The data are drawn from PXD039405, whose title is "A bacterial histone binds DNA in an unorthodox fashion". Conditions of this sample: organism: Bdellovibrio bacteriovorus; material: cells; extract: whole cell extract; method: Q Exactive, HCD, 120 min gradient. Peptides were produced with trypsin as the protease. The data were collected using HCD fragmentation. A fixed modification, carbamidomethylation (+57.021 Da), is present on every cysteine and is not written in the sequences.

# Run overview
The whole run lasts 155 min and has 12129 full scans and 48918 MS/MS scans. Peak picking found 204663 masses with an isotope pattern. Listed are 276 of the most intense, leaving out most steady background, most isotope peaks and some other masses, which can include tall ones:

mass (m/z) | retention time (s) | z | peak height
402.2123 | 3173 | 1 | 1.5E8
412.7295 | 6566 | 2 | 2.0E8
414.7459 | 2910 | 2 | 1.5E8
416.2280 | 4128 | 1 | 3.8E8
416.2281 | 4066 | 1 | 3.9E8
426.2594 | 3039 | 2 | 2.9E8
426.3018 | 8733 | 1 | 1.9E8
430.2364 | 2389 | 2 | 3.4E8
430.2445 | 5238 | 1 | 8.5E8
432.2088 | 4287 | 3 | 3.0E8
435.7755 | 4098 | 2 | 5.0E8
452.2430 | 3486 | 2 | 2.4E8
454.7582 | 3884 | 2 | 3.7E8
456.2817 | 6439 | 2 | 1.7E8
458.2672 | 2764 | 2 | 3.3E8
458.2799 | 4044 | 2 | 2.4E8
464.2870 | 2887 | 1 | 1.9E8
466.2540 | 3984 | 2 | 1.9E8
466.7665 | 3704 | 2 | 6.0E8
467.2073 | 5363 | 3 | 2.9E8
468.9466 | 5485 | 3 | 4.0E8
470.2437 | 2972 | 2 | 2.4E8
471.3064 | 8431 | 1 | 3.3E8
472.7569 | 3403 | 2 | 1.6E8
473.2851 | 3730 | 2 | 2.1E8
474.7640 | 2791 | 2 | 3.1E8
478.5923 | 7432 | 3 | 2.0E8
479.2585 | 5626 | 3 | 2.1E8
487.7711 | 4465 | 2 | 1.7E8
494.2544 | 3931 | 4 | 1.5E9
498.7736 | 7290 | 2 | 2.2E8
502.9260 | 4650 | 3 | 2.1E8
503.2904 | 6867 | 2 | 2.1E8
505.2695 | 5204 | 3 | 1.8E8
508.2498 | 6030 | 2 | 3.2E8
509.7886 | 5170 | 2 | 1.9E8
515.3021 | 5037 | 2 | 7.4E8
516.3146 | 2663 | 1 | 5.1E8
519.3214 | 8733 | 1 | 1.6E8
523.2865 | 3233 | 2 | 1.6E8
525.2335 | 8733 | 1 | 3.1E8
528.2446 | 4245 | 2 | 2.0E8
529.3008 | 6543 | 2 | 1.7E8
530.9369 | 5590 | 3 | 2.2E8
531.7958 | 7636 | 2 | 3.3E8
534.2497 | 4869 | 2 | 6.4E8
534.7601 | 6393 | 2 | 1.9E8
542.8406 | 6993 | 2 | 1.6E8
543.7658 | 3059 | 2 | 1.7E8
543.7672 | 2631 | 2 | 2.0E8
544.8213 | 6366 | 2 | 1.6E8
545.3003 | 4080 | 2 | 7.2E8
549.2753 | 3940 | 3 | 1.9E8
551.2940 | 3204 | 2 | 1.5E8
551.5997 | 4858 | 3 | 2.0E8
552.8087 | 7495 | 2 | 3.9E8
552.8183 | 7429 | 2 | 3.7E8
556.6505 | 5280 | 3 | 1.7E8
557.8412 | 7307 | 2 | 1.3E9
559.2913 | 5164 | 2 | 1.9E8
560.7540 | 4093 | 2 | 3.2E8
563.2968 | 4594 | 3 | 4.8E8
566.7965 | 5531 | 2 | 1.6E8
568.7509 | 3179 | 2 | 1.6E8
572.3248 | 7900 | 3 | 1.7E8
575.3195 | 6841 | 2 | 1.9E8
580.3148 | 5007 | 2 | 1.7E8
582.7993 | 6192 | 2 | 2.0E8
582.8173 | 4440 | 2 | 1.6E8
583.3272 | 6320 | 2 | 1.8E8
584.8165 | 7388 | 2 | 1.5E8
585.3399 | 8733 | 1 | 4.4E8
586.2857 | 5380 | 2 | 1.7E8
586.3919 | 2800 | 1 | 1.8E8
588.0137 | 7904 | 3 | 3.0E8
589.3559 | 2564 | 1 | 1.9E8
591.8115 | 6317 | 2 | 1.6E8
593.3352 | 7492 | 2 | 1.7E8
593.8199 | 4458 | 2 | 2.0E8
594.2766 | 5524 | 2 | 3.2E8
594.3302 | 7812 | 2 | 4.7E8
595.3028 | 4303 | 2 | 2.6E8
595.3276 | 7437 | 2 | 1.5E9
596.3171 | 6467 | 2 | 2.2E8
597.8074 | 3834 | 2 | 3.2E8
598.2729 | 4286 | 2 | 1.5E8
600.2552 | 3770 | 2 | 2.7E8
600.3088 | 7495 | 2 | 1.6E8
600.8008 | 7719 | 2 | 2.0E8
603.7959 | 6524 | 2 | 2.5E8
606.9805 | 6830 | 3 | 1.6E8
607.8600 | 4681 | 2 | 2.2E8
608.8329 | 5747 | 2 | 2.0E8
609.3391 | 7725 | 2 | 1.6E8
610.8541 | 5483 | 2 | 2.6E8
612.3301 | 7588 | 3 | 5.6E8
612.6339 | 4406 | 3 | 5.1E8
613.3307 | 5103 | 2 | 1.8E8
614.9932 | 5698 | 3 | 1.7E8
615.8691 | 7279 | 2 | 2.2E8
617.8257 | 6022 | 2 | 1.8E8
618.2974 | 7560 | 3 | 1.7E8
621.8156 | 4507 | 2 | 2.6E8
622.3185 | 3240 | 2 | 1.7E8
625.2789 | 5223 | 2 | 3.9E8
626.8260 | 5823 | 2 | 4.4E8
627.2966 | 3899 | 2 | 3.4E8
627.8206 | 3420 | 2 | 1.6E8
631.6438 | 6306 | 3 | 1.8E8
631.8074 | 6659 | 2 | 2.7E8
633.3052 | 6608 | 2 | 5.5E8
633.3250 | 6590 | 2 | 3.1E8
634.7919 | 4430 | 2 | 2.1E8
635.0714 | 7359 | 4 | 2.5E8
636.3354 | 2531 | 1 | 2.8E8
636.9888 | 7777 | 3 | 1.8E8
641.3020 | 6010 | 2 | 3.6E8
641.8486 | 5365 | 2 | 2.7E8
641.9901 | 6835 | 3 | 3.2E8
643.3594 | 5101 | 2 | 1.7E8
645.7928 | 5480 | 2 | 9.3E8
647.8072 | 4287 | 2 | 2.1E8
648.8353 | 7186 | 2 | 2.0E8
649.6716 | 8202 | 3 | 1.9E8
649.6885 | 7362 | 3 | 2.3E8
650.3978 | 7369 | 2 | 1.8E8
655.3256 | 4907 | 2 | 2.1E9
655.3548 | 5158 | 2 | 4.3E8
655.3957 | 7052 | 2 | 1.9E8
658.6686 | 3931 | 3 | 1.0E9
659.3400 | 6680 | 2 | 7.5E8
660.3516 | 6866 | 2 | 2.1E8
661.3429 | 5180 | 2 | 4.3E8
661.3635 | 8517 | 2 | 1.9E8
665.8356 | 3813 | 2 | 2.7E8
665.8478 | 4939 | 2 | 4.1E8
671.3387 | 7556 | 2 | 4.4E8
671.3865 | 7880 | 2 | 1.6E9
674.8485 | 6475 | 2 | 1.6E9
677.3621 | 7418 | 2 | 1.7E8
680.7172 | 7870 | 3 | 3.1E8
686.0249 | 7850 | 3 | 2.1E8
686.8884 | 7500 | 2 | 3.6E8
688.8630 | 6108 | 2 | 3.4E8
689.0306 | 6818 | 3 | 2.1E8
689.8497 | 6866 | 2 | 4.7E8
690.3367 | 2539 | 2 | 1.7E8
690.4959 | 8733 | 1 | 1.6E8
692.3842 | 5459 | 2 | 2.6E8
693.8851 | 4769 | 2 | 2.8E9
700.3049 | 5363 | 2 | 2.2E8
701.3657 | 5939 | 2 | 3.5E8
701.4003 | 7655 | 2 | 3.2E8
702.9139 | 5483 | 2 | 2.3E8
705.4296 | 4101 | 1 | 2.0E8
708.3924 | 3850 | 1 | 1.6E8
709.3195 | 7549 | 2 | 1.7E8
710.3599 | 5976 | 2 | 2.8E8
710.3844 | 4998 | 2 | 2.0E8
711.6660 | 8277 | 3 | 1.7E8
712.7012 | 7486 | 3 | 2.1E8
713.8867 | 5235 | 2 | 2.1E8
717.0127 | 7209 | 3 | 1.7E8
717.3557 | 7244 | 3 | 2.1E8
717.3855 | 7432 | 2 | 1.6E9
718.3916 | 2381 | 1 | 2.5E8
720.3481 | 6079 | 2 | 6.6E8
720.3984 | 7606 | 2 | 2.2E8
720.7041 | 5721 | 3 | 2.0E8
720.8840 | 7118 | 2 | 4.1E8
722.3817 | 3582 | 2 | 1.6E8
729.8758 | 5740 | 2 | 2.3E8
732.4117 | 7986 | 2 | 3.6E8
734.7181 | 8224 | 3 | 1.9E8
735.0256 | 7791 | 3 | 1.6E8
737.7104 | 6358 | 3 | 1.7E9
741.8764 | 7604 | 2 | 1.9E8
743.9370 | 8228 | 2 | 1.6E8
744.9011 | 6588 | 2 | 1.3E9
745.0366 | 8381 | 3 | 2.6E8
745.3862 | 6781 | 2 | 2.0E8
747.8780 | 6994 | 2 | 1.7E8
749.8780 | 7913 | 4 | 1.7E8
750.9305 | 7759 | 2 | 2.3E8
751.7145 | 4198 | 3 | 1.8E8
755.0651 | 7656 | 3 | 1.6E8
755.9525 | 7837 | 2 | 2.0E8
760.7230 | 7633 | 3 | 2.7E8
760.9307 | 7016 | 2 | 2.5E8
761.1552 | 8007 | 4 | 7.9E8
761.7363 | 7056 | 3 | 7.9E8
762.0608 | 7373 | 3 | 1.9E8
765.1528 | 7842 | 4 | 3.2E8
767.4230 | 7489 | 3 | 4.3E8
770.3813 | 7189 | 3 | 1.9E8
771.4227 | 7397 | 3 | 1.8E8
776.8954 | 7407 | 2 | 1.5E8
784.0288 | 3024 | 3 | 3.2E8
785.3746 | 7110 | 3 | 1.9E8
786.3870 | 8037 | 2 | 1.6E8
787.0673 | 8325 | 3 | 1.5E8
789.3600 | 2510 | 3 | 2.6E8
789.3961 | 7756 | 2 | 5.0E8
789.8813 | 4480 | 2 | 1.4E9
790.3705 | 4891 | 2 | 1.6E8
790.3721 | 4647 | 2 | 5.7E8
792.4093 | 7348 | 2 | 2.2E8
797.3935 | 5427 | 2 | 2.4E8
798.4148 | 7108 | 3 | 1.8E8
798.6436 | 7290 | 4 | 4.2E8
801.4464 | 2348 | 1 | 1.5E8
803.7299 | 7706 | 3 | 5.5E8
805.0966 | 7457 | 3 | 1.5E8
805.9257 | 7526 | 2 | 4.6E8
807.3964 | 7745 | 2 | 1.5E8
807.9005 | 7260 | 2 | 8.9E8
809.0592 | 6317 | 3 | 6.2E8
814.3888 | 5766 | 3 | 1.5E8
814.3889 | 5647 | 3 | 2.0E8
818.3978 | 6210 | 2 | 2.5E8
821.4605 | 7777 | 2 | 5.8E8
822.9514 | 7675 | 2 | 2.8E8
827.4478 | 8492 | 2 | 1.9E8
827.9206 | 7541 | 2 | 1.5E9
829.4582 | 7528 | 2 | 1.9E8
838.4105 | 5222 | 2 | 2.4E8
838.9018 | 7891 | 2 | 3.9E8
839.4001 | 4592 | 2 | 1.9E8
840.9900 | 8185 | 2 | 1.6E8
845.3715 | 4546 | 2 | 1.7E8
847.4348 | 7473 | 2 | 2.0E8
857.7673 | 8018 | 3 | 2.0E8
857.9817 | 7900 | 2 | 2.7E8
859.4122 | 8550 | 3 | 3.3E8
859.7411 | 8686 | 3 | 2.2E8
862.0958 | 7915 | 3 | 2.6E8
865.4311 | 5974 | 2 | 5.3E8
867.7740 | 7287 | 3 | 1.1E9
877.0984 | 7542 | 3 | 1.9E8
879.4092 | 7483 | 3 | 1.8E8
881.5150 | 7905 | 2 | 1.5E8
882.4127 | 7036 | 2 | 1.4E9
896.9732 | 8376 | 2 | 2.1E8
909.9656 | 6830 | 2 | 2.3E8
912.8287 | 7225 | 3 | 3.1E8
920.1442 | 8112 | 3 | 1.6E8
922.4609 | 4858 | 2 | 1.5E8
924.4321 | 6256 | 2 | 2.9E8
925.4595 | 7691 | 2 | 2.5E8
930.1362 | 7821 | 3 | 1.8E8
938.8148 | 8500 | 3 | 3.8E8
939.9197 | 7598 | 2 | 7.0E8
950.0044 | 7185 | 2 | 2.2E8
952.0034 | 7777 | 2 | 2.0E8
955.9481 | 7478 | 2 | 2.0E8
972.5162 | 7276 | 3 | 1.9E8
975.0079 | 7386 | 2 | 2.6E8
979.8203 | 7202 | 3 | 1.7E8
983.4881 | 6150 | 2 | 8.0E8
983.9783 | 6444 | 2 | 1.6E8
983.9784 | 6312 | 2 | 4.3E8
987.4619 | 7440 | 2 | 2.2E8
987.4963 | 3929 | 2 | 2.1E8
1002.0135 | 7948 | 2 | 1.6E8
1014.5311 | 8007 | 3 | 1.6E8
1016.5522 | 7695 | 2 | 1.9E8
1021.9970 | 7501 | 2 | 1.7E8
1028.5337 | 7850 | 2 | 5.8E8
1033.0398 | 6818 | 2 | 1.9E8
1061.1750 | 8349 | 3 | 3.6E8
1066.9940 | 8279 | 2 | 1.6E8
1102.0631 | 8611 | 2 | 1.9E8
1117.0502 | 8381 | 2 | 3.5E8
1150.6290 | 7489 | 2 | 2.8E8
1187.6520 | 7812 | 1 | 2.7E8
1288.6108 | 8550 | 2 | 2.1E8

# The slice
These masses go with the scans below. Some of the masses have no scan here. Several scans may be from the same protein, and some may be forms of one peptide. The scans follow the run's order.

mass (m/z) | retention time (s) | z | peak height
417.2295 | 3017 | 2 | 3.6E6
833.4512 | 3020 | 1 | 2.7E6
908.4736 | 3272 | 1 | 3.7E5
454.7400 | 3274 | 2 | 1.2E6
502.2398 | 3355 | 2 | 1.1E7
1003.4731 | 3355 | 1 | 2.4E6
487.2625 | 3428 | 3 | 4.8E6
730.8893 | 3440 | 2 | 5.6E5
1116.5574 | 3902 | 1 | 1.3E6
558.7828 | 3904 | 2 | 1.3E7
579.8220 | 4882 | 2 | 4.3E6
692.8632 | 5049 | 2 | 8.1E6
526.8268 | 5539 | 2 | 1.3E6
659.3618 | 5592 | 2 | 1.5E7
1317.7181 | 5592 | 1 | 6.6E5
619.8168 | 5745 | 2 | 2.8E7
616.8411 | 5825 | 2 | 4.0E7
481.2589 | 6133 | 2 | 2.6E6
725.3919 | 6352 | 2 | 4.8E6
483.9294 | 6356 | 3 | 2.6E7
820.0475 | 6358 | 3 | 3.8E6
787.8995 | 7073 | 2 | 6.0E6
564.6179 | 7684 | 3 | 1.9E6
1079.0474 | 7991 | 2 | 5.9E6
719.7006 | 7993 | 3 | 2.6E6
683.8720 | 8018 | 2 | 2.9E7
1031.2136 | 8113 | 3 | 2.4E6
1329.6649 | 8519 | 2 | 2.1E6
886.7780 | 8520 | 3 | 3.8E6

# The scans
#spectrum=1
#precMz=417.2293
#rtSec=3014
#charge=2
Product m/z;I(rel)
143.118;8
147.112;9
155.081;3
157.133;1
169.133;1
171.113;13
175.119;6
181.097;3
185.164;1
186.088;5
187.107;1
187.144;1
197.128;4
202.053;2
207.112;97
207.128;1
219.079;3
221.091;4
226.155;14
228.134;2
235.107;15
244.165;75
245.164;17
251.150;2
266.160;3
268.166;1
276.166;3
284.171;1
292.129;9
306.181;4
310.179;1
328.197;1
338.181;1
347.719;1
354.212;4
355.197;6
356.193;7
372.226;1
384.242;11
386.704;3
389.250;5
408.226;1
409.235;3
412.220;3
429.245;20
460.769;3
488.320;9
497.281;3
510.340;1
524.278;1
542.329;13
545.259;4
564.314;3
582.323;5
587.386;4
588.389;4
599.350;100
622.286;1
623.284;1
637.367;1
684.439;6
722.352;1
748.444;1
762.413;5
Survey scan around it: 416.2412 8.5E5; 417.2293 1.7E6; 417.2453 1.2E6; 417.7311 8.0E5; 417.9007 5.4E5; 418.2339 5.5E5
What it could be:
1) AYGLGQPK - confident, 99%
From: Type 2 DNA topoisomerase 6 subunit B (top6B, Q6MJB6)
Matched peaks: {"147.112": "y1 +K", "244.165": "y2 +P", "372.226": "y3 +Q", "429.245": "y4 +G", "542.329": "y5 +L", "599.350": "y6 +G", "762.413": "y7 +Y", "235.107": "b2 +AY", "292.129": "b3 +G", "226.155": "y2-H2O", "354.212": "y3-H2O", "355.197": "y3-NH3", "412.220": "y4-NH3", "582.323": "y6-NH3", "207.112": "a2", "408.226": "precursor-H2O^2", "143.118": "internal GL-CO", "171.113": "internal GL", "186.088": "internal GQ", "221.091": "internal YG", "228.134": "internal GLG", "356.193": "internal GLGQ"}
Probably mixed in: M(ox)PVVITR, 2+, precursor 416.24. Ions: y1 175.119, y2 276.166, y3 389.250, y4 488.320, y5 587.386, y6 684.439

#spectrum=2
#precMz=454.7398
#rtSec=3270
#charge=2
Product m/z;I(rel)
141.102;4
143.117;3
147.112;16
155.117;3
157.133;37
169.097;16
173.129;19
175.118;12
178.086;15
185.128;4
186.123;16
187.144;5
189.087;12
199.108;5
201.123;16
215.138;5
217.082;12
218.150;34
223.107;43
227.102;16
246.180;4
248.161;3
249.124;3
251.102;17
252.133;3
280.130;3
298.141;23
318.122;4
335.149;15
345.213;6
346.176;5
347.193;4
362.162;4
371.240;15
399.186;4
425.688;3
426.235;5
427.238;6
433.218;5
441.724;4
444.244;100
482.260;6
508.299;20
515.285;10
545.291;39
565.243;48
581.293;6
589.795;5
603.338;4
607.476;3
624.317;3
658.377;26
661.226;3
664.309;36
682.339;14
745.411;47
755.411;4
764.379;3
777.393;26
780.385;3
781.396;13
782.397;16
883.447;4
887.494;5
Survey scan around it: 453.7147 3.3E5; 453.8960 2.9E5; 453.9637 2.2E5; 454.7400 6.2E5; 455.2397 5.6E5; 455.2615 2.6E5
What it could be:
1) YSITPEAK - confident, 99%
From: peptidylprolyl isomerase (ppiC, Q6MRQ6)
Matched peaks: {"147.112": "y1 +K", "218.150": "y2 +A", "347.193": "y3 +E", "444.244": "y4 +P", "545.291": "y5 +T", "658.377": "y6 +I", "745.411": "y7 +S", "251.102": "b2 +YS", "201.123": "y2-NH3", "426.235": "y4-H2O", "346.176": "b3-H2O", "223.107": "a2", "187.144": "internal IT-CO", "199.108": "internal TP", "215.138": "internal IT", "227.102": "internal PE", "280.130": "internal PEA-H2O", "298.141": "internal PEA", "399.186": "internal TPEA"}

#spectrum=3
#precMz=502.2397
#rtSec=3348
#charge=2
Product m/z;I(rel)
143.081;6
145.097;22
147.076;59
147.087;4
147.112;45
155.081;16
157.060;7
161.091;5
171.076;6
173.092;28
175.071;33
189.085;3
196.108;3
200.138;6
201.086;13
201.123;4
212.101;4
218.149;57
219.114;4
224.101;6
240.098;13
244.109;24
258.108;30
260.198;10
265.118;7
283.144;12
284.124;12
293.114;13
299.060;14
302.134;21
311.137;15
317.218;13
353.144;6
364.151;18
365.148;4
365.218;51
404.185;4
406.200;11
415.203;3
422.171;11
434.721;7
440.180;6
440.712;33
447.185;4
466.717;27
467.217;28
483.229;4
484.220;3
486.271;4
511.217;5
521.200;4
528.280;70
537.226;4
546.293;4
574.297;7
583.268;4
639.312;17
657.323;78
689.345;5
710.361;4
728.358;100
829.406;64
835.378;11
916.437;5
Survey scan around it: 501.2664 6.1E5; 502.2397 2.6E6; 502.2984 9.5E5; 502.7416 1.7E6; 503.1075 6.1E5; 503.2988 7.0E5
What it could be:
1) SSTAEYFAK - confident, 99%
From: Type 2 DNA topoisomerase 6 subunit B (top6B, Q6MJB6)
Matched peaks: {"147.112": "y1 +K", "218.149": "y2 +A", "365.218": "y3 +F", "528.280": "y4 +Y", "657.323": "y5 +E", "728.358": "y6 +A", "829.406": "y7 +T", "415.203": "y7^2", "916.437": "y8 +S", "175.071": "b2 +SS", "200.138": "y2-H2O", "201.123": "y2-NH3", "639.312": "y5-H2O", "406.200": "y7-H2O^2", "157.060": "b2-H2O", "258.108": "b3-H2O", "147.076": "a2", "145.097": "internal TA-CO", "155.081": "internal TA-H2O", "161.091": "internal ST-CO", "171.076": "internal ST-H2O", "173.092": "internal TA", "189.085": "internal ST", "201.086": "internal AE", "219.114": "internal FA", "265.118": "internal EY-CO", "283.144": "internal YF-CO", "284.124": "internal TAE-H2O", "293.114": "internal EY", "302.134": "internal TAE", "311.137": "internal YF", "364.151": "internal AEY", "422.171": "internal EYF-H2O", "440.180": "internal EYF", "511.217": "internal AEYF"}

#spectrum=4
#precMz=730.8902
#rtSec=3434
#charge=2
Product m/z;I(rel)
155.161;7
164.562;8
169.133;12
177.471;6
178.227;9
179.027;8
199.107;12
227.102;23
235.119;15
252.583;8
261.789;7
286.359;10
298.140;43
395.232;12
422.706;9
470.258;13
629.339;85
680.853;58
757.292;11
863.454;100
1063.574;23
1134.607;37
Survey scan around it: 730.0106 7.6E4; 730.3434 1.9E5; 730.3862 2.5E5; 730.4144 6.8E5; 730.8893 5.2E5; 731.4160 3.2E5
What it could be:
1) VPEASLPHPHTFK as its M+1 isotope - confident, 99%
From: Type 2 DNA topoisomerase 6 subunit B (top6B, Q6MJB6)
Matched peaks: {"395.232": "y3 +TFK", "629.339": "y5 +PH", "863.454": "y7 +PH", "1063.574": "y9 +SL", "1134.607": "y10 +A", "680.853": "y12^2 +PE", "169.133": "a2", "199.107": "internal PE-CO", "227.102": "internal PE", "235.119": "internal PH", "298.140": "internal PEA"}

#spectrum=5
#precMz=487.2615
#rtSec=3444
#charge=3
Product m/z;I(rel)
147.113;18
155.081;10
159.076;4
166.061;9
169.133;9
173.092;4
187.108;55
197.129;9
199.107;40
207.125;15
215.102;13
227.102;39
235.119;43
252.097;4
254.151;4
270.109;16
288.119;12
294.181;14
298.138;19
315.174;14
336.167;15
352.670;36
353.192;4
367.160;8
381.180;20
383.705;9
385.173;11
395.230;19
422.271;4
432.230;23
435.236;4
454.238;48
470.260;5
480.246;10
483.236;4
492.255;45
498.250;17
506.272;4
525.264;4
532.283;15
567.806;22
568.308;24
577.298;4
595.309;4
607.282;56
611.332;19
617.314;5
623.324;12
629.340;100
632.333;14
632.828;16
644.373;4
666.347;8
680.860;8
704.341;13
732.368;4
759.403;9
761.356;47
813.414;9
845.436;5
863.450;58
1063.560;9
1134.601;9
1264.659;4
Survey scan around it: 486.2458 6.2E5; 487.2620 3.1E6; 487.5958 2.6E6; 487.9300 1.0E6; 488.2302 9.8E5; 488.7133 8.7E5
What it could be:
1) VPEASLPHPHTFK - confident, 99%
From: Type 2 DNA topoisomerase 6 subunit B (top6B, Q6MJB6)
Matched peaks: {"147.113": "y1 +K", "294.181": "y2 +F", "395.230": "y3 +T", "532.283": "y4 +H", "629.340": "y5 +P", "315.174": "y5^2", "383.705": "y6^2 +H", "863.450": "y7 +P", "432.230": "y7^2", "1063.560": "y9 +SL", "1134.601": "y10 +A", "567.806": "y10^2", "632.333": "y11^2 +E", "680.860": "y12^2 +P", "454.238": "y12^3", "197.129": "b2 +VP", "611.332": "y5-H2O", "845.436": "y7-H2O", "623.324": "y11-H2O^2", "813.414": "b8-H2O", "169.133": "a2", "270.109": "internal EAS-H2O", "288.119": "internal EAS", "298.138": "internal PEA", "336.167": "internal PHT", "385.173": "internal PEAS", "435.236": "internal SLPH", "483.236": "internal PHTF", "595.309": "internal PEASLP", "568.308": "y10^2 isotope"}

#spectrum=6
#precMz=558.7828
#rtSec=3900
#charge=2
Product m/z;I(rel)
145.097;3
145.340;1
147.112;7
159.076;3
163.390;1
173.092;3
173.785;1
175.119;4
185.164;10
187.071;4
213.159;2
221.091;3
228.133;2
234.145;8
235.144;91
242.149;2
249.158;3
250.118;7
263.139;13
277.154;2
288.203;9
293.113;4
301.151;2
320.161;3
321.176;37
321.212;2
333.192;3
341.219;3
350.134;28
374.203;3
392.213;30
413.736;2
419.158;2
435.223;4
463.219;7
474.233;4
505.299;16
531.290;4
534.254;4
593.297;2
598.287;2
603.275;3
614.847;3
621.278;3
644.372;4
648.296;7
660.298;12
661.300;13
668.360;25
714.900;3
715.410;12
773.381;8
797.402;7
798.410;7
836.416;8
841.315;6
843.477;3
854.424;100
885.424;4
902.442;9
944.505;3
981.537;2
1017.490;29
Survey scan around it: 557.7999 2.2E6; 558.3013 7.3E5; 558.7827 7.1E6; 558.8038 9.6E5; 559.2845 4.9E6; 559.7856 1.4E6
What it could be:
1) VYGEYLASSK - confident, 99%
From: Type 2 DNA topoisomerase 6 subunit B (top6B, Q6MJB6)
Matched peaks: {"147.112": "y1 +K", "234.145": "y2 +S", "321.176": "y3 +S", "392.213": "y4 +A", "505.299": "y5 +L", "668.360": "y6 +Y", "797.402": "y7 +E", "854.424": "y8 +G", "1017.490": "y9 +Y", "263.139": "b2 +VY", "320.161": "b3 +G", "374.203": "y4-H2O", "836.416": "y8-H2O", "235.144": "a2", "159.076": "internal AS", "187.071": "internal GE", "221.091": "internal YG", "249.158": "internal YL-CO", "277.154": "internal YL", "293.113": "internal EY", "350.134": "internal YGE", "435.223": "internal YLAS", "463.219": "internal GEYL", "798.410": "y7 isotope"}

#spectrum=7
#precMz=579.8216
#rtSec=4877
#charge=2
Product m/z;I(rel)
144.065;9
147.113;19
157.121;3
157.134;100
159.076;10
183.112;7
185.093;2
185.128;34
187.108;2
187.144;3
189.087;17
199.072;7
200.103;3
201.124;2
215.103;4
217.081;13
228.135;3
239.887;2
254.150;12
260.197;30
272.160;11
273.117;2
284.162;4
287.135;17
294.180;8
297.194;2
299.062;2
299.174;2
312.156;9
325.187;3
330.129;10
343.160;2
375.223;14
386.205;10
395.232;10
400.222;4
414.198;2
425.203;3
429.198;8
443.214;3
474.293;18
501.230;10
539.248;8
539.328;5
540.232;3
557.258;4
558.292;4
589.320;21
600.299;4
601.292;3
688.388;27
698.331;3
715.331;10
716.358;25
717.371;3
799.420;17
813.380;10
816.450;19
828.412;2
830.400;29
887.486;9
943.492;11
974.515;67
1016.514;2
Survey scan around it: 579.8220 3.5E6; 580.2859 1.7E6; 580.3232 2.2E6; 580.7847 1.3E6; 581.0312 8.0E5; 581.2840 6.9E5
What it could be:
1) AISAQVDVDIK - confident, 99%
From: Type 2 DNA topoisomerase 6 subunit B (top6B, Q6MJB6)
Matched peaks: {"147.113": "y1 +K", "260.197": "y2 +I", "375.223": "y3 +D", "474.293": "y4 +V", "589.320": "y5 +D", "688.388": "y6 +V", "816.450": "y7 +Q", "887.486": "y8 +A", "974.515": "y9 +S", "185.128": "b2 +AI", "272.160": "b3 +S", "799.420": "y7-NH3", "254.150": "b3-H2O", "325.187": "b4-H2O", "157.134": "a2", "159.076": "internal SA", "183.112": "internal IS-H2O", "187.108": "internal VD-CO", "200.103": "internal AQ", "201.124": "internal IS", "215.103": "internal VD", "228.135": "internal QV", "287.135": "internal SAQ", "299.174": "internal AQV", "330.129": "internal DVD", "343.160": "internal QVD", "386.205": "internal SAQV", "400.222": "internal ISAQ", "414.198": "internal AQVD", "429.198": "internal VDVD", "443.214": "internal DVDI"}
Probably mixed in: DTINGTYTFK, 2+, precursor 580.28. Ions: b2 217.081, y2 294.180, y3 395.232, b5 501.230, y4 558.292, y6 716.358, y7 830.400, y8 943.492

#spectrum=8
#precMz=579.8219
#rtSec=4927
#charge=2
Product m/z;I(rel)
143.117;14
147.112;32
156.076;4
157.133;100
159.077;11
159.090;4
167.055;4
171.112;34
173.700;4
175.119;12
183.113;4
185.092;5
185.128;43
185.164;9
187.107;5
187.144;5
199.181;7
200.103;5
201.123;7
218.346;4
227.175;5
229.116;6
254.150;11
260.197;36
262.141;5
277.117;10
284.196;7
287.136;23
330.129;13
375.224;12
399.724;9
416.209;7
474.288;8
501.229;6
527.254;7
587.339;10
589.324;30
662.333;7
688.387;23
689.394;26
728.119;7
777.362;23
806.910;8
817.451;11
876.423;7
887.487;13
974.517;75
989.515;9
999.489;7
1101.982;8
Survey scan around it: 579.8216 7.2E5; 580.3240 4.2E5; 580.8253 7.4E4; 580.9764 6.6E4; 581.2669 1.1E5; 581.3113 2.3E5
The same precursor as scan 7. The peaks in common include that scan's y1, y2, y3, y4, y5, y6, y8 and y9.
What it could be:
1) AISAQVDVDIK - confident, 99%
From: Type 2 DNA topoisomerase 6 subunit B (top6B, Q6MJB6)
Matched peaks: {"147.112": "y1 +K", "260.197": "y2 +I", "375.224": "y3 +D", "474.288": "y4 +V", "589.324": "y5 +D", "688.387": "y6 +V", "887.487": "y8 +AQ", "974.517": "y9 +S", "185.128": "b2 +AI", "399.724": "y7-H2O^2", "254.150": "b3-H2O", "157.133": "a2", "159.077": "internal SA", "183.113": "internal IS-H2O", "200.103": "internal AQ", "201.123": "internal IS", "229.116": "internal DI", "287.136": "internal SAQ", "330.129": "internal DVD"}

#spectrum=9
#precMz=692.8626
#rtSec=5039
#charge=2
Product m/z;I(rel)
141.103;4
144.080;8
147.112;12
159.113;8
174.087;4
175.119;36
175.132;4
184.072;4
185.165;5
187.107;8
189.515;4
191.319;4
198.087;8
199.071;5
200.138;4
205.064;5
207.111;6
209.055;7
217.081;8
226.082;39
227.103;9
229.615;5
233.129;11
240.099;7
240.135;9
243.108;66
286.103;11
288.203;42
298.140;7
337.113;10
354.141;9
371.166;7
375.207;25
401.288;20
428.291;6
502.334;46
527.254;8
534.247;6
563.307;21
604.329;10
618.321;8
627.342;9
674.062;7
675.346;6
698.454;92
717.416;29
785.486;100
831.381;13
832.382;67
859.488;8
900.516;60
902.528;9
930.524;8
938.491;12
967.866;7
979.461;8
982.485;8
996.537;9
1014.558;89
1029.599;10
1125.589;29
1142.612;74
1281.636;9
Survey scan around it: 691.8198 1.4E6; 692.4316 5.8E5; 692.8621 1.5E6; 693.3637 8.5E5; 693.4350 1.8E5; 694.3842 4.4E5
What it could be:
1) NQQNDSPVTLLR - confident, 99%
From: Type 2 DNA topoisomerase 6 subunit B (top6B, Q6MJB6)
Matched peaks: {"175.119": "y1 +R", "288.203": "y2 +L", "401.288": "y3 +L", "502.334": "y4 +T", "698.454": "y6 +PV", "785.486": "y7 +S", "900.516": "y8 +D", "1014.558": "y9 +N", "1142.612": "y10 +Q", "243.108": "b2 +NQ", "371.166": "b3 +Q", "996.537": "y9-H2O", "1125.589": "y10-NH3", "226.082": "b2-NH3", "354.141": "b3-NH3"}

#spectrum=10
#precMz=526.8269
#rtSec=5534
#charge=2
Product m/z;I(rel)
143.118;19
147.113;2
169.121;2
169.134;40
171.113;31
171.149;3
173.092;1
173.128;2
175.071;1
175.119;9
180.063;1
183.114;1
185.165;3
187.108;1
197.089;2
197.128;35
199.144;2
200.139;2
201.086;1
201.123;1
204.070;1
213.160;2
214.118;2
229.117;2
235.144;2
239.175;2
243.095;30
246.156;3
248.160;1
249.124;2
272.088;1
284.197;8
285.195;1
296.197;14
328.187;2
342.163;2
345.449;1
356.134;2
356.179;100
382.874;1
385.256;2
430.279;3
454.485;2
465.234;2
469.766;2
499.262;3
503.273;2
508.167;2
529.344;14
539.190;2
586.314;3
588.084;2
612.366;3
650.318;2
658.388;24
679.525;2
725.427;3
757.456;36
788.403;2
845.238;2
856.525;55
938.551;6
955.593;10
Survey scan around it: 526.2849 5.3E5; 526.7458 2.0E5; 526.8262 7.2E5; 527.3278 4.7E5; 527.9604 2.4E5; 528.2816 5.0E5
What it could be:
1) PVVVEVALAR - confident, 99%
From: Type 2 DNA topoisomerase 6 subunit B (top6B, Q6MJB6)
Matched peaks: {"175.119": "y1 +R", "246.156": "y2 +A", "430.279": "y4 +AL", "529.344": "y5 +V", "658.388": "y6 +E", "757.456": "y7 +V", "856.525": "y8 +V", "955.593": "y9 +V", "197.128": "b2 +PV", "296.197": "b3 +V", "169.134": "a2", "143.118": "internal VA-CO", "171.113": "internal VA", "171.149": "internal VV-CO", "199.144": "internal VV", "201.123": "internal VE-CO", "229.117": "internal VE", "284.197": "internal VAL", "328.187": "internal VVE"}

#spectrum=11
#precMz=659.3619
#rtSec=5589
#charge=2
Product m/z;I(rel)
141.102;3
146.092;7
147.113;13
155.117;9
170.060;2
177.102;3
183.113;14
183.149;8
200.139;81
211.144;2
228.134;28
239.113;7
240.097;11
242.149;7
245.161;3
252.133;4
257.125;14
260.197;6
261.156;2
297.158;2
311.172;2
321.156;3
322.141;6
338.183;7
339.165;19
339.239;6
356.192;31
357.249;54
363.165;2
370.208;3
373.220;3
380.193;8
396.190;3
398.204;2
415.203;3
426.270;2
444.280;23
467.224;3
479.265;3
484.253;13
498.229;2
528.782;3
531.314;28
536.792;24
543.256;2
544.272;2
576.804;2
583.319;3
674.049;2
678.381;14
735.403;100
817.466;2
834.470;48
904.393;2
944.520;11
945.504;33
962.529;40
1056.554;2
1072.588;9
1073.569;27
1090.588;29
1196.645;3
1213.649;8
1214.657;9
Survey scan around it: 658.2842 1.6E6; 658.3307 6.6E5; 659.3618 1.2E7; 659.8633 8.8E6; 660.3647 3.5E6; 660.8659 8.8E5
What it could be:
1) NLQQVGFSSPLK - confident, 99%
From: Type 2 DNA topoisomerase 6 subunit B (top6B, Q6MJB6)
Matched peaks: {"147.113": "y1 +K", "260.197": "y2 +L", "357.249": "y3 +P", "444.280": "y4 +S", "531.314": "y5 +S", "678.381": "y6 +F", "735.403": "y7 +G", "834.470": "y8 +V", "962.529": "y9 +Q", "1090.588": "y10 +Q", "228.134": "b2 +NL", "356.192": "b3 +Q", "484.253": "b4 +Q", "583.319": "b5 +V", "339.239": "y3-H2O", "426.270": "y4-H2O", "944.520": "y9-H2O", "945.504": "y9-NH3", "1073.569": "y10-NH3", "536.792": "y10-H2O^2", "338.183": "b3-H2O", "339.165": "b3-NH3", "467.224": "b4-NH3", "200.139": "a2", "183.149": "internal PL-CO", "211.144": "internal PL", "242.149": "internal LQ", "257.125": "internal QQ", "322.141": "internal FSS", "370.208": "internal LQQ"}

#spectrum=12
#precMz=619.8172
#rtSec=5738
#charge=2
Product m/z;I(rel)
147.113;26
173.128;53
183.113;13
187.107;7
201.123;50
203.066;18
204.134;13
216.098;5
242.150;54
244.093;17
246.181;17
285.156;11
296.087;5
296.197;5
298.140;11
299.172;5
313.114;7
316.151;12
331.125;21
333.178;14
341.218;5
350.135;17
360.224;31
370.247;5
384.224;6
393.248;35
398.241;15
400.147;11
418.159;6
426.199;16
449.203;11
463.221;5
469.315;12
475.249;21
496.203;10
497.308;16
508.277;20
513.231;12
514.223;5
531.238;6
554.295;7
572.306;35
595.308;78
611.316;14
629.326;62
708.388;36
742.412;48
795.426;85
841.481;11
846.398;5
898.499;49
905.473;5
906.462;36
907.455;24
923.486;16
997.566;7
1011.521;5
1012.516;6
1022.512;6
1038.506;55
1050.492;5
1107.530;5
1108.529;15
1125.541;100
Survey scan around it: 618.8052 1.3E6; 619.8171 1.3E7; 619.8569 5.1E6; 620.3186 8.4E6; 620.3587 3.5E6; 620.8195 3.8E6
What it could be:
1) ISDQSISDFVK - confident, 99%
From: Type 2 DNA topoisomerase 6 subunit B (top6B, Q6MJB6)
Matched peaks: {"147.113": "y1 +K", "246.181": "y2 +V", "393.248": "y3 +F", "508.277": "y4 +D", "595.308": "y5 +S", "708.388": "y6 +I", "795.426": "y7 +S", "923.486": "y8 +Q", "1038.506": "y9 +D", "1125.541": "y10 +S", "201.123": "b2 +IS", "316.151": "b3 +D", "531.238": "b5 +QS", "905.473": "y8-H2O", "906.462": "y8-NH3", "1107.530": "y10-H2O", "183.113": "b2-H2O", "298.140": "b3-H2O", "426.199": "b4-H2O", "513.231": "b5-H2O", "173.128": "a2", "203.066": "internal SD", "216.098": "internal QS", "244.093": "internal DQ", "313.114": "internal SDQ-H2O", "331.125": "internal SDQ", "350.135": "internal SDF", "418.159": "internal SDQS", "449.203": "internal SDFV", "463.221": "internal ISDF"}

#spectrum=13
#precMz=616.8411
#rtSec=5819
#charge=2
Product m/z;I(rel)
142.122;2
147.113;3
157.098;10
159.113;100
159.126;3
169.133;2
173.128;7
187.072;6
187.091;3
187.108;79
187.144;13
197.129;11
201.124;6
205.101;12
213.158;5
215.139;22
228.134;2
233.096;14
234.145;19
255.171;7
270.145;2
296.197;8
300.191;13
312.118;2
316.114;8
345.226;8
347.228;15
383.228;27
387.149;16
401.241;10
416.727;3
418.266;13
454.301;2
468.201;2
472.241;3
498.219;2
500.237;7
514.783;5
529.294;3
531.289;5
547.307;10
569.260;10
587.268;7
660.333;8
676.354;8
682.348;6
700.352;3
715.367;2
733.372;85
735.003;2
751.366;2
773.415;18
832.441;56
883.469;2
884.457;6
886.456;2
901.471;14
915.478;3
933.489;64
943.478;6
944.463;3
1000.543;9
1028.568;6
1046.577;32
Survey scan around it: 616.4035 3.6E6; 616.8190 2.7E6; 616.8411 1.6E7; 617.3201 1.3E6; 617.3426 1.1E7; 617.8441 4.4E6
What it could be:
1) SVLTVGEEALSK - confident, 99%
From: Type 2 DNA topoisomerase 6 subunit B (top6B, Q6MJB6)
Matched peaks: {"147.113": "y1 +K", "234.145": "y2 +S", "347.228": "y3 +L", "418.266": "y4 +A", "547.307": "y5 +E", "676.354": "y6 +E", "733.372": "y7 +G", "832.441": "y8 +V", "416.727": "y8^2", "933.489": "y9 +T", "1046.577": "y10 +L", "187.108": "b2 +SV", "300.191": "b3 +L", "401.241": "b4 +T", "886.456": "b9", "529.294": "y5-H2O", "715.367": "y7-H2O", "915.478": "y9-H2O", "1028.568": "y10-H2O", "514.783": "y10-H2O^2", "383.228": "b4-H2O", "159.113": "a2", "157.098": "internal VG", "173.128": "internal TV-CO", "187.072": "internal GE", "187.144": "internal LT-CO", "197.129": "internal LT-H2O", "201.124": "internal TV", "213.158": "internal VL", "215.139": "internal LT", "316.114": "internal GEE", "387.149": "internal GEEA"}
Probably mixed in: TMVQLEADLGR, 2+, precursor 616.82. Ions: b2 233.096, y3 345.226, y5 531.289, y6 660.333, y7 773.415, y8 901.471, y9 1000.543

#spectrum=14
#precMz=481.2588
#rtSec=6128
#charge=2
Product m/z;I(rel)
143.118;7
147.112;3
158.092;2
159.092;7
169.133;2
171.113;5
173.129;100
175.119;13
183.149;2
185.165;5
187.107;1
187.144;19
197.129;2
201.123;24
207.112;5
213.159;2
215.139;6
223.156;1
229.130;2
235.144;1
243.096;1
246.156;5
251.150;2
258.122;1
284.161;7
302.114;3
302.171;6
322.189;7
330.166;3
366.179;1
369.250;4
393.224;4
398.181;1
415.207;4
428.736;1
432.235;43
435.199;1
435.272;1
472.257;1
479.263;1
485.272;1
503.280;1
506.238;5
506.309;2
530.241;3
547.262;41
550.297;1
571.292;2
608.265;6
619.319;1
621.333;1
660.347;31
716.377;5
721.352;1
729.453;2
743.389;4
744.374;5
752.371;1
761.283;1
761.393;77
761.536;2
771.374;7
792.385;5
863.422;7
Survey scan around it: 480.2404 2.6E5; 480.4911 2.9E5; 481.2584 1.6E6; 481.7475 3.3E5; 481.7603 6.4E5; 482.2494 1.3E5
What it could be:
1) SLTLDWAR - confident, 99%
From: peptidylprolyl isomerase (ppiC, Q6MRQ6)
Matched peaks: {"175.119": "y1 +R", "246.156": "y2 +A", "432.235": "y3 +W", "547.262": "y4 +D", "660.347": "y5 +L", "761.393": "y6 +T", "201.123": "b2 +SL", "302.171": "b3 +T", "158.092": "y1-NH3", "229.130": "y2-NH3", "415.207": "y3-NH3", "530.241": "y4-NH3", "743.389": "y6-H2O", "744.374": "y6-NH3", "428.736": "y7-H2O^2", "284.161": "b3-H2O", "173.129": "a2", "472.257": "precursor-H2O^2", "187.144": "internal LT-CO", "197.129": "internal LT-H2O", "215.139": "internal LT", "258.122": "internal WA", "302.114": "internal DW", "330.166": "internal TLD", "159.092": "imm(W)"}

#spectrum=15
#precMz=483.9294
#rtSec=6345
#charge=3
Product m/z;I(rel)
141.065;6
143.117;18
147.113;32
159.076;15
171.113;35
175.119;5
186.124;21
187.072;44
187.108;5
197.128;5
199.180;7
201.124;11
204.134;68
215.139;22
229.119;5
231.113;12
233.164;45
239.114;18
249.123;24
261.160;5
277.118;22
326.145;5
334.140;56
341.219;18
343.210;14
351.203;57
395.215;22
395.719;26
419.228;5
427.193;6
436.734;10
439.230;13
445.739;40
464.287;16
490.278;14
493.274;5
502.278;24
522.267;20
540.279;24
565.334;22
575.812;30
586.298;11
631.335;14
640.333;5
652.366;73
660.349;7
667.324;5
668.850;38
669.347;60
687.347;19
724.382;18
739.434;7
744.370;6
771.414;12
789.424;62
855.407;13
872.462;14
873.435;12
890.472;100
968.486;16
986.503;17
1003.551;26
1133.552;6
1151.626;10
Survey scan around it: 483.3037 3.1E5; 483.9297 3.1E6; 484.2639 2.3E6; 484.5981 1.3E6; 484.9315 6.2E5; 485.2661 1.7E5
What it could be:
1) LGEFITHSTLFGK - confident, 99%
From: Type 2 DNA topoisomerase 6 subunit B (top6B, Q6MJB6)
Matched peaks: {"147.113": "y1 +K", "204.134": "y2 +G", "351.203": "y3 +F", "464.287": "y4 +L", "565.334": "y5 +T", "652.366": "y6 +S", "789.424": "y7 +H", "395.215": "y7^2", "890.472": "y8 +T", "445.739": "y8^2", "1003.551": "y9 +I", "502.278": "y9^2", "575.812": "y10^2 +F", "640.333": "y11^2 +E", "668.850": "y12^2 +G", "171.113": "b2 +LG", "986.503": "b9", "186.124": "y2-H2O", "187.108": "y2-NH3", "771.414": "y7-H2O", "872.462": "y8-H2O", "873.435": "y8-NH3", "436.734": "y8-H2O^2", "493.274": "y9-H2O^2", "631.335": "y11-H2O^2", "968.486": "b9-H2O", "143.117": "a2", "159.076": "internal GE-CO", "187.072": "internal GE", "197.128": "internal IT-H2O", "215.139": "internal IT", "233.164": "internal FI-CO", "239.114": "internal TH", "249.123": "internal EF-CO", "261.160": "internal FI", "277.118": "internal EF", "326.145": "internal THS", "334.140": "internal GEF", "419.228": "internal TLFG", "427.193": "internal THST", "439.230": "internal ITHS", "669.347": "y12^2 isotope"}

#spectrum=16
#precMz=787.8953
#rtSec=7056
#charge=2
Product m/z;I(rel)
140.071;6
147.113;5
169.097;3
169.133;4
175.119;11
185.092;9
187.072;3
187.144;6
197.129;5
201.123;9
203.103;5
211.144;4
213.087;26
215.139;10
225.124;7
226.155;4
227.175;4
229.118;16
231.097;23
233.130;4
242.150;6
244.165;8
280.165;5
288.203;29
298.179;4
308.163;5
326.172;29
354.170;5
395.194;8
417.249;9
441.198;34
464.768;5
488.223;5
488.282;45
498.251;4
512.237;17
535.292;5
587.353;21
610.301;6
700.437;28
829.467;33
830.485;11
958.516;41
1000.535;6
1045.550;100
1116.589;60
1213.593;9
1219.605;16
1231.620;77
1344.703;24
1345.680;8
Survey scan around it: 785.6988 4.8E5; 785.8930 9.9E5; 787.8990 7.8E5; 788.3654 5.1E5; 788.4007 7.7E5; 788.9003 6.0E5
What it could be:
1) ETIDASEELVAEIR - probable, 90%
From: Type 2 DNA topoisomerase 6 subunit B (top6B, Q6MJB6)
Matched peaks: {"175.119": "y1 +R", "288.203": "y2 +I", "417.249": "y3 +E", "488.282": "y4 +A", "587.353": "y5 +V", "700.437": "y6 +L", "829.467": "y7 +E", "958.516": "y8 +E", "1045.550": "y9 +S", "1116.589": "y10 +A", "1231.620": "y11 +D", "1344.703": "y12 +I", "231.097": "b2 +ET", "1213.593": "y11-H2O", "213.087": "b2-H2O", "326.172": "b3-H2O", "441.198": "b4-H2O", "512.237": "b5-H2O", "203.103": "a2", "187.072": "internal DA", "187.144": "internal TI-CO", "197.129": "internal TI-H2O", "201.123": "internal ID-CO", "215.139": "internal TI", "229.118": "internal ID"}

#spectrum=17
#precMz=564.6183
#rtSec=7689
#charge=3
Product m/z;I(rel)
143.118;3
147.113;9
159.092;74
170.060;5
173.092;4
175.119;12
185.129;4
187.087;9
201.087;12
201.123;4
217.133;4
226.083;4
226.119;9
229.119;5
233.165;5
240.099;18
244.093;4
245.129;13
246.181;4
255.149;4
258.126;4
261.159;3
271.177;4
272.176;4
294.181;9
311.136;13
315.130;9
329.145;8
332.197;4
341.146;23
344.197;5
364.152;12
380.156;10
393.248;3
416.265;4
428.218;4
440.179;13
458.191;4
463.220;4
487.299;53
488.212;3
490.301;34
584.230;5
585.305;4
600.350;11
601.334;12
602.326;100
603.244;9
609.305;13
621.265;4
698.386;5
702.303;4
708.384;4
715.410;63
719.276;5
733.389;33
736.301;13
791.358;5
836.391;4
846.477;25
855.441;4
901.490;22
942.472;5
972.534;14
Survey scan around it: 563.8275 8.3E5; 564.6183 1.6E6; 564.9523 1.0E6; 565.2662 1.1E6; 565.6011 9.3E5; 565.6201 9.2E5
What it could be:
1) EQAEYVAWLDAQLR - confident, 99%
From: peptidylprolyl isomerase (ppiC, Q6MRQ6)
Matched peaks: {"175.119": "y1 +R", "416.265": "y3 +QL", "487.299": "y4 +A", "602.326": "y5 +D", "715.410": "y6 +L", "901.490": "y7 +W", "972.534": "y8 +A", "329.145": "b3 +EQA", "458.191": "b4 +E", "791.358": "b7 +YVA", "271.177": "y2-NH3", "585.305": "y5-NH3", "698.386": "y6-NH3", "240.099": "b2-H2O", "311.136": "b3-H2O", "440.179": "b4-H2O", "603.244": "b5-H2O", "173.092": "internal AE-CO", "201.087": "internal AE", "201.123": "internal LD-CO", "229.119": "internal LD", "258.126": "internal AW", "315.130": "internal DAQ", "364.152": "internal AEY", "463.220": "internal AEYV", "159.092": "imm(W)"}
Probably mixed in: ENPQDPASFVWEFK, 3+, precursor 565.27. Ions: y1 147.113, b2 244.093, y2 294.181, b3 341.146, b5 584.230, y4 609.305, y6 855.441, y7 942.472

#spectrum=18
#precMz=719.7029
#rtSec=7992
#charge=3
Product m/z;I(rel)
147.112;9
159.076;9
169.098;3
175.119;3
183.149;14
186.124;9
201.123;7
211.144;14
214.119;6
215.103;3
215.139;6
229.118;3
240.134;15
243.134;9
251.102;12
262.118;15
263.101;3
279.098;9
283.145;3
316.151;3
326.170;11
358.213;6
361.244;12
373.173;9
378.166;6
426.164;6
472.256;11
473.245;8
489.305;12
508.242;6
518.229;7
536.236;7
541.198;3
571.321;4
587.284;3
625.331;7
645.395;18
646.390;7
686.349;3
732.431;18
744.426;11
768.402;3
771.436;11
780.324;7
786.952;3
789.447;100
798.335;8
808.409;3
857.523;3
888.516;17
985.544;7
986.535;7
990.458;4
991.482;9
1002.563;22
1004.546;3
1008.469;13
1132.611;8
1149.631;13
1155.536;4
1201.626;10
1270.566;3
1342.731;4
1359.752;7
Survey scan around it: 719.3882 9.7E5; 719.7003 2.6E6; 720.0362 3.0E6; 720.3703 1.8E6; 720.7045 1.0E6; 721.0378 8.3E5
What it could be:
1) GTVDYFDPLFNVGSGVQTIK - confident, 99%
From: peptidylprolyl isomerase (ppiC, Q6MRQ6)
Matched peaks: {"147.112": "y1 +K", "361.244": "y3 +TI", "489.305": "y4 +Q", "645.395": "y6 +GV", "732.431": "y7 +S", "789.447": "y8 +G", "888.516": "y9 +V", "1002.563": "y10 +N", "1149.631": "y11 +F", "1359.752": "y13 +PL", "159.076": "b2 +GT", "373.173": "b4 +VD", "536.236": "b5 +Y", "798.335": "b7 +FD", "1008.469": "b9 +PL", "1155.536": "b10 +F", "771.436": "y8-H2O", "985.544": "y10-NH3", "1132.611": "y11-NH3", "1342.731": "y13-NH3", "240.134": "b3-H2O", "518.229": "b5-H2O", "780.324": "b7-H2O", "990.458": "b9-H2O", "508.242": "a5", "183.149": "internal PL-CO", "186.124": "internal NV-CO", "201.123": "internal TV", "211.144": "internal PL", "214.119": "internal NV", "215.103": "internal VD", "215.139": "internal TI", "251.102": "internal DY-CO", "262.118": "internal FN", "263.101": "internal FD", "279.098": "internal DY", "316.151": "internal TVD", "326.170": "internal DPL", "358.213": "internal PLF", "378.166": "internal VDY", "426.164": "internal DYF", "472.256": "internal PLFN", "541.198": "internal DYFD", "571.321": "internal PLFNV"}

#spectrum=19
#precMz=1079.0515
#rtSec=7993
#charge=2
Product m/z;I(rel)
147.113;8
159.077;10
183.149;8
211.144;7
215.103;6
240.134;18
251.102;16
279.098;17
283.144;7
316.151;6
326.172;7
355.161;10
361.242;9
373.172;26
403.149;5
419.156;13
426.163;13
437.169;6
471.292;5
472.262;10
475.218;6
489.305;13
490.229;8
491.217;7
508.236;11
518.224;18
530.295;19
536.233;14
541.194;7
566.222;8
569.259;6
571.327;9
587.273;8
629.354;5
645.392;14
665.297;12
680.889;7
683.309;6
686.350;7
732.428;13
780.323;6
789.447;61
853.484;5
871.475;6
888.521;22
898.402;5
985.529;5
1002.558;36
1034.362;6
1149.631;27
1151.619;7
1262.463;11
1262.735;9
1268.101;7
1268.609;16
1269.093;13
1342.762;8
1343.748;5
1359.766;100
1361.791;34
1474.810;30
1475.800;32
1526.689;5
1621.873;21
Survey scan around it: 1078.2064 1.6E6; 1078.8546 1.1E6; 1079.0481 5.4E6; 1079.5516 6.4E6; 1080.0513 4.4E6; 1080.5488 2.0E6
The same neutral mass as scan 18, at another charge and at about the same time. The peaks in common include scan 18's y4, y6, y7, y8, y9, y10, y11 and y13.
What it could be:
1) GTVDYFDPLFNVGSGVQTIK - confident, 99%
From: peptidylprolyl isomerase (ppiC, Q6MRQ6)
Matched peaks: {"147.113": "y1 +K", "361.242": "y3 +TI", "489.305": "y4 +Q", "645.392": "y6 +GV", "732.428": "y7 +S", "789.447": "y8 +G", "888.521": "y9 +V", "1002.558": "y10 +N", "1149.631": "y11 +F", "1359.766": "y13 +PL", "1474.810": "y14 +D", "1621.873": "y15 +F", "159.077": "b2 +GT", "373.172": "b4 +VD", "536.233": "b5 +Y", "683.309": "b6 +F", "471.292": "y4-H2O", "985.529": "y10-NH3", "1342.762": "y13-NH3", "240.134": "b3-H2O", "355.161": "b4-H2O", "518.224": "b5-H2O", "665.297": "b6-H2O", "780.323": "b7-H2O", "183.149": "internal PL-CO", "211.144": "internal PL", "215.103": "internal VD", "251.102": "internal DY-CO", "279.098": "internal DY", "316.151": "internal TVD", "326.172": "internal DPL", "541.194": "internal DYFD", "571.327": "internal PLFNV"}

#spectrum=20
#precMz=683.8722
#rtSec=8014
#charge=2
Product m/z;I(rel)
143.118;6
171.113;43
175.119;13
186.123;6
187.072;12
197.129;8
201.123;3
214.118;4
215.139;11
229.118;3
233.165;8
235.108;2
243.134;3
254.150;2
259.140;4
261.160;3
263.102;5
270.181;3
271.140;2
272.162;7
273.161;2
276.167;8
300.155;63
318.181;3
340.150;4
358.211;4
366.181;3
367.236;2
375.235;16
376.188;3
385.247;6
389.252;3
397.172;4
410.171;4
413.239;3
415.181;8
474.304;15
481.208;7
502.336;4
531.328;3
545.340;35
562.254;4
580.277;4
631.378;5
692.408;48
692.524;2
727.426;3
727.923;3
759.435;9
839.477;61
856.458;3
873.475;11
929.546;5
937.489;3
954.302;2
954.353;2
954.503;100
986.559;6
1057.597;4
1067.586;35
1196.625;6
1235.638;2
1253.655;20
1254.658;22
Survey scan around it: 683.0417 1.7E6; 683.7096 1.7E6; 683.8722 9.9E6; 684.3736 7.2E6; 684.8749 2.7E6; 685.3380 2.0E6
What it could be:
1) LGEIDFFAVVTR - confident, 99%
From: Type 2 DNA topoisomerase 6 subunit B (top6B, Q6MJB6)
Matched peaks: {"175.119": "y1 +R", "276.167": "y2 +T", "375.235": "y3 +V", "474.304": "y4 +V", "545.340": "y5 +A", "692.408": "y6 +F", "839.477": "y7 +F", "954.503": "y8 +D", "1067.586": "y9 +I", "1196.625": "y10 +E", "1253.655": "y11 +G", "171.113": "b2 +LG", "300.155": "b3 +E", "413.239": "b4 +I", "259.140": "y2-NH3", "358.211": "y3-NH3", "1235.638": "y11-H2O", "143.118": "a2", "272.162": "a3", "385.247": "a4", "187.072": "internal GE", "201.123": "internal VT", "215.139": "internal EI-CO", "229.118": "internal ID", "235.108": "internal DF-CO", "243.134": "internal EI", "263.102": "internal DF", "270.181": "internal AVV", "318.181": "internal FAV", "366.181": "internal FFA", "376.188": "internal IDF", "410.171": "internal DFF", "415.181": "internal GEID", "481.208": "internal DFFA", "1254.658": "y11 isotope"}

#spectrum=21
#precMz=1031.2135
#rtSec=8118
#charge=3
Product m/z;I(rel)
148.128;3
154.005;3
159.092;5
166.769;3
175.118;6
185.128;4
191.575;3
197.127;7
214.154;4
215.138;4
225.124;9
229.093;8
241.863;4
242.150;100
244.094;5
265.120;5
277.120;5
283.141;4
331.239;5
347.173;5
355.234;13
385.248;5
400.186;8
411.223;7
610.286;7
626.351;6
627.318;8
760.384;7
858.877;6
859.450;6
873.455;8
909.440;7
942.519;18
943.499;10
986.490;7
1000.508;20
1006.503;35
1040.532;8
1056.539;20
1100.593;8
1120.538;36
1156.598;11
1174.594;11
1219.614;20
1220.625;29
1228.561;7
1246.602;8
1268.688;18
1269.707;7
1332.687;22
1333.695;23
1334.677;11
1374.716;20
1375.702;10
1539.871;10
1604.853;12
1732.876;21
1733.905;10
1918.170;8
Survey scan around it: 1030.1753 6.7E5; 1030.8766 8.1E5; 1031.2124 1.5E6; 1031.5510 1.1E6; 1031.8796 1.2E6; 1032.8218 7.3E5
What it could be:
1) IQLNGDGGLLTYIEGTILVNPHM(ox)TITYK as its M+1 isotope - probable, 85%
From: Type 2 DNA topoisomerase 6 subunit B (top6B, Q6MJB6)
Matched peaks: {"411.223": "y3 +TYK", "909.440": "y7", "1006.503": "y8 +P", "1120.538": "y9 +N", "1219.614": "y10 +V", "1332.687": "y11 +L", "1732.876": "y15", "242.150": "b2 +IQ", "355.234": "b3 +L", "1056.539": "y9-CH4SO", "225.124": "b2-NH3", "214.154": "a2", "1220.625": "y10 isotope", "1333.695": "y11 isotope"}

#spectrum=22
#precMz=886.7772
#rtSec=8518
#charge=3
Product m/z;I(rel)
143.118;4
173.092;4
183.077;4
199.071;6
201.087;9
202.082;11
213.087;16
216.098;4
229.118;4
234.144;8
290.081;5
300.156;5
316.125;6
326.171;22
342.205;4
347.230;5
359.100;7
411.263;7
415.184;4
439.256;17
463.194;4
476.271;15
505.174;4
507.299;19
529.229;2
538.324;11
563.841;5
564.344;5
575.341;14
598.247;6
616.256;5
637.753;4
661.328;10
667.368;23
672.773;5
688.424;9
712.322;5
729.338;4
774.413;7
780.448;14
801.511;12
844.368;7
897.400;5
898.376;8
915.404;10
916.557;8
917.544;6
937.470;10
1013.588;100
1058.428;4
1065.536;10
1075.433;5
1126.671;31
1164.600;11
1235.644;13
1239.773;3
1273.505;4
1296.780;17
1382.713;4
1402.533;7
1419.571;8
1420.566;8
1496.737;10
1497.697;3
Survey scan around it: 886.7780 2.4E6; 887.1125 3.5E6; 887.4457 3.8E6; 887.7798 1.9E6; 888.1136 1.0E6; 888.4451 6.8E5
What it could be:
1) EAVDNSLDACESAGILPDLLVEISK - confident, 99%
From: Type 2 DNA topoisomerase 6 subunit B (top6B, Q6MJB6)
Matched peaks: {"234.144": "y2 +SK", "347.230": "y3 +I", "476.271": "y4 +E", "575.341": "y5 +V", "688.424": "y6 +L", "801.511": "y7 +L", "1013.588": "y9 +PD", "507.299": "y9^2", "1126.671": "y10 +L", "563.841": "y10^2", "1239.773": "y11 +I", "1296.780": "y12 +G", "201.087": "b2 +EA", "300.156": "b3 +V", "415.184": "b4 +D", "529.229": "b5 +N", "616.256": "b6 +S", "729.338": "b7 +L", "844.368": "b8 +D", "915.404": "b9 +A", "1075.433": "b10 +C", "1419.571": "b14", "183.077": "b2-H2O", "598.247": "b6-H2O", "712.322": "b7-NH3", "897.400": "b9-H2O", "898.376": "b9-NH3", "1273.505": "b12-H2O", "1402.533": "b14-NH3", "173.092": "a2", "202.082": "internal NS", "213.087": "internal PD", "216.098": "internal SAG", "229.118": "internal LD", "290.081": "internal CE", "326.171": "internal LPD", "342.205": "internal DLL", "439.256": "internal ILPD", "538.324": "internal PDLLV", "667.368": "internal PDLLVE", "564.344": "y10^2 isotope", "1420.566": "b14 isotope"}

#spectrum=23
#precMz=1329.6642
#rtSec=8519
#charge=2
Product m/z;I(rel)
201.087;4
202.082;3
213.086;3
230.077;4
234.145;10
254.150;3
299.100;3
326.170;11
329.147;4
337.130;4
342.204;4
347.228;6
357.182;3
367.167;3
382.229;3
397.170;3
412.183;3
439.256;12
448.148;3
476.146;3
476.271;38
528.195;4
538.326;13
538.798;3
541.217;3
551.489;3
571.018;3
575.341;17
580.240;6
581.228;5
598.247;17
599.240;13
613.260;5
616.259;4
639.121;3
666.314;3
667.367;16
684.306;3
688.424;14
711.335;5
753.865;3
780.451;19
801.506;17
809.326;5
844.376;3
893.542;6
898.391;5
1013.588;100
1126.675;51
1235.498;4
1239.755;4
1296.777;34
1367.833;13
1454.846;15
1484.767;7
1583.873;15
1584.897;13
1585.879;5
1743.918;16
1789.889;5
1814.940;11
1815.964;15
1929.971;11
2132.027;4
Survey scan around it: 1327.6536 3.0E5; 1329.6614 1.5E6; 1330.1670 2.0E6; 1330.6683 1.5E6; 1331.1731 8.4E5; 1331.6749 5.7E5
Same neutral mass as scan 22, at another charge and at about the same time. Recurring here: that scan's y4, y5, y6, y7, y9, y10, y11 and y12.
What it could be:
1) EAVDNSLDACESAGILPDLLVEISK - confident, 99%
From: Type 2 DNA topoisomerase 6 subunit B (top6B, Q6MJB6)
Matched peaks: {"234.145": "y2 +SK", "347.228": "y3 +I", "476.271": "y4 +E", "575.341": "y5 +V", "688.424": "y6 +L", "801.506": "y7 +L", "1013.588": "y9 +PD", "1126.675": "y10 +L", "1239.755": "y11 +I", "1296.777": "y12 +G", "1367.833": "y13 +A", "1454.846": "y14 +S", "1583.873": "y15 +E", "1743.918": "y16 +C", "1814.940": "y17 +A", "1929.971": "y18 +D", "201.087": "b2 +EA", "616.259": "b6", "844.376": "b8 +LD", "397.170": "b4-H2O", "598.247": "b6-H2O", "599.240": "b6-NH3", "711.335": "b7-H2O", "898.391": "b9-NH3", "202.082": "internal NS", "213.086": "internal PD", "230.077": "internal DN", "326.170": "internal LPD", "329.147": "internal VDN", "342.204": "internal DLL", "439.256": "internal ILPD", "448.148": "internal ACES", "476.146": "internal DACE", "538.326": "internal PDLLV", "667.367": "internal PDLLVE"}

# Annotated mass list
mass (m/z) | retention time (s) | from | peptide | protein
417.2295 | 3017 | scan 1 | AYGLGQPK | top6B
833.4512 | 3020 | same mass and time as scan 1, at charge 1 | AYGLGQPK | top6B
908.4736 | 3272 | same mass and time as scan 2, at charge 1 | YSITPEAK | ppiC
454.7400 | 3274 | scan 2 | YSITPEAK | ppiC
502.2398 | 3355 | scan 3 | SSTAEYFAK | top6B
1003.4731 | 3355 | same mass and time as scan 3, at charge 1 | SSTAEYFAK | top6B
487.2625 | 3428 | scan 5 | VPEASLPHPHTFK | top6B
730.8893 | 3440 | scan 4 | VPEASLPHPHTFK as its M+1 isotope | top6B
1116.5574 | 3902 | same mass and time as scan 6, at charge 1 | VYGEYLASSK | top6B
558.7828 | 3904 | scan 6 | VYGEYLASSK | top6B
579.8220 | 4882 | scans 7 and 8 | AISAQVDVDIK | top6B
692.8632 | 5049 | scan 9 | NQQNDSPVTLLR | top6B
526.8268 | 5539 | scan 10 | PVVVEVALAR | top6B
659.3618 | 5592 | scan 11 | NLQQVGFSSPLK | top6B
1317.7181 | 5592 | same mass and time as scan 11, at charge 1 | NLQQVGFSSPLK | top6B
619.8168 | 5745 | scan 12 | ISDQSISDFVK | top6B
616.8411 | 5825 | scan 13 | SVLTVGEEALSK | top6B
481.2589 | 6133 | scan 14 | SLTLDWAR | ppiC
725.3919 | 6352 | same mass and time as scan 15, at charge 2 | LGEFITHSTLFGK | top6B
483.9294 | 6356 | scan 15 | LGEFITHSTLFGK | top6B
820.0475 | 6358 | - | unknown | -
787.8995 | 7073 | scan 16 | ETIDASEELVAEIR | top6B
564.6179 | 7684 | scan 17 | EQAEYVAWLDAQLR | ppiC
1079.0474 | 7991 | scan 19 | GTVDYFDPLFNVGSGVQTIK | ppiC
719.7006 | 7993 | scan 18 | GTVDYFDPLFNVGSGVQTIK | ppiC
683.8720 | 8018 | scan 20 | LGEIDFFAVVTR | top6B
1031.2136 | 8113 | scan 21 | IQLNGDGGLLTYIEGTILVNPHM(ox)TITYK as its M+1 isotope | top6B
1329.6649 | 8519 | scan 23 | EAVDNSLDACESAGILPDLLVEISK | top6B
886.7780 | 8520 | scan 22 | EAVDNSLDACESAGILPDLLVEISK | top6B

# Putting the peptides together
- Scans 1, 3, 4, 5, 6, 7, 8, 9, 10, 11, 12, 13, 15, 16, 20, 21, 22 and 23: 15 peptides of Type 2 DNA topoisomerase 6 subunit B (top6B, Q6MJB6). These scans cover residues 7-27, 35-59, 90-99, 141-151, 181-208, 227-252, 266-276, 315-326, 331-342, 351-360, 365-376, 403-410 and 437-450 of its 589 residues.
- Scans 2, 14, 17, 18 and 19: 4 peptides of peptidylprolyl isomerase (ppiC, Q6MRQ6). These scans cover residues 85-92, 212-219, 230-249 and 286-299 of its 322 residues.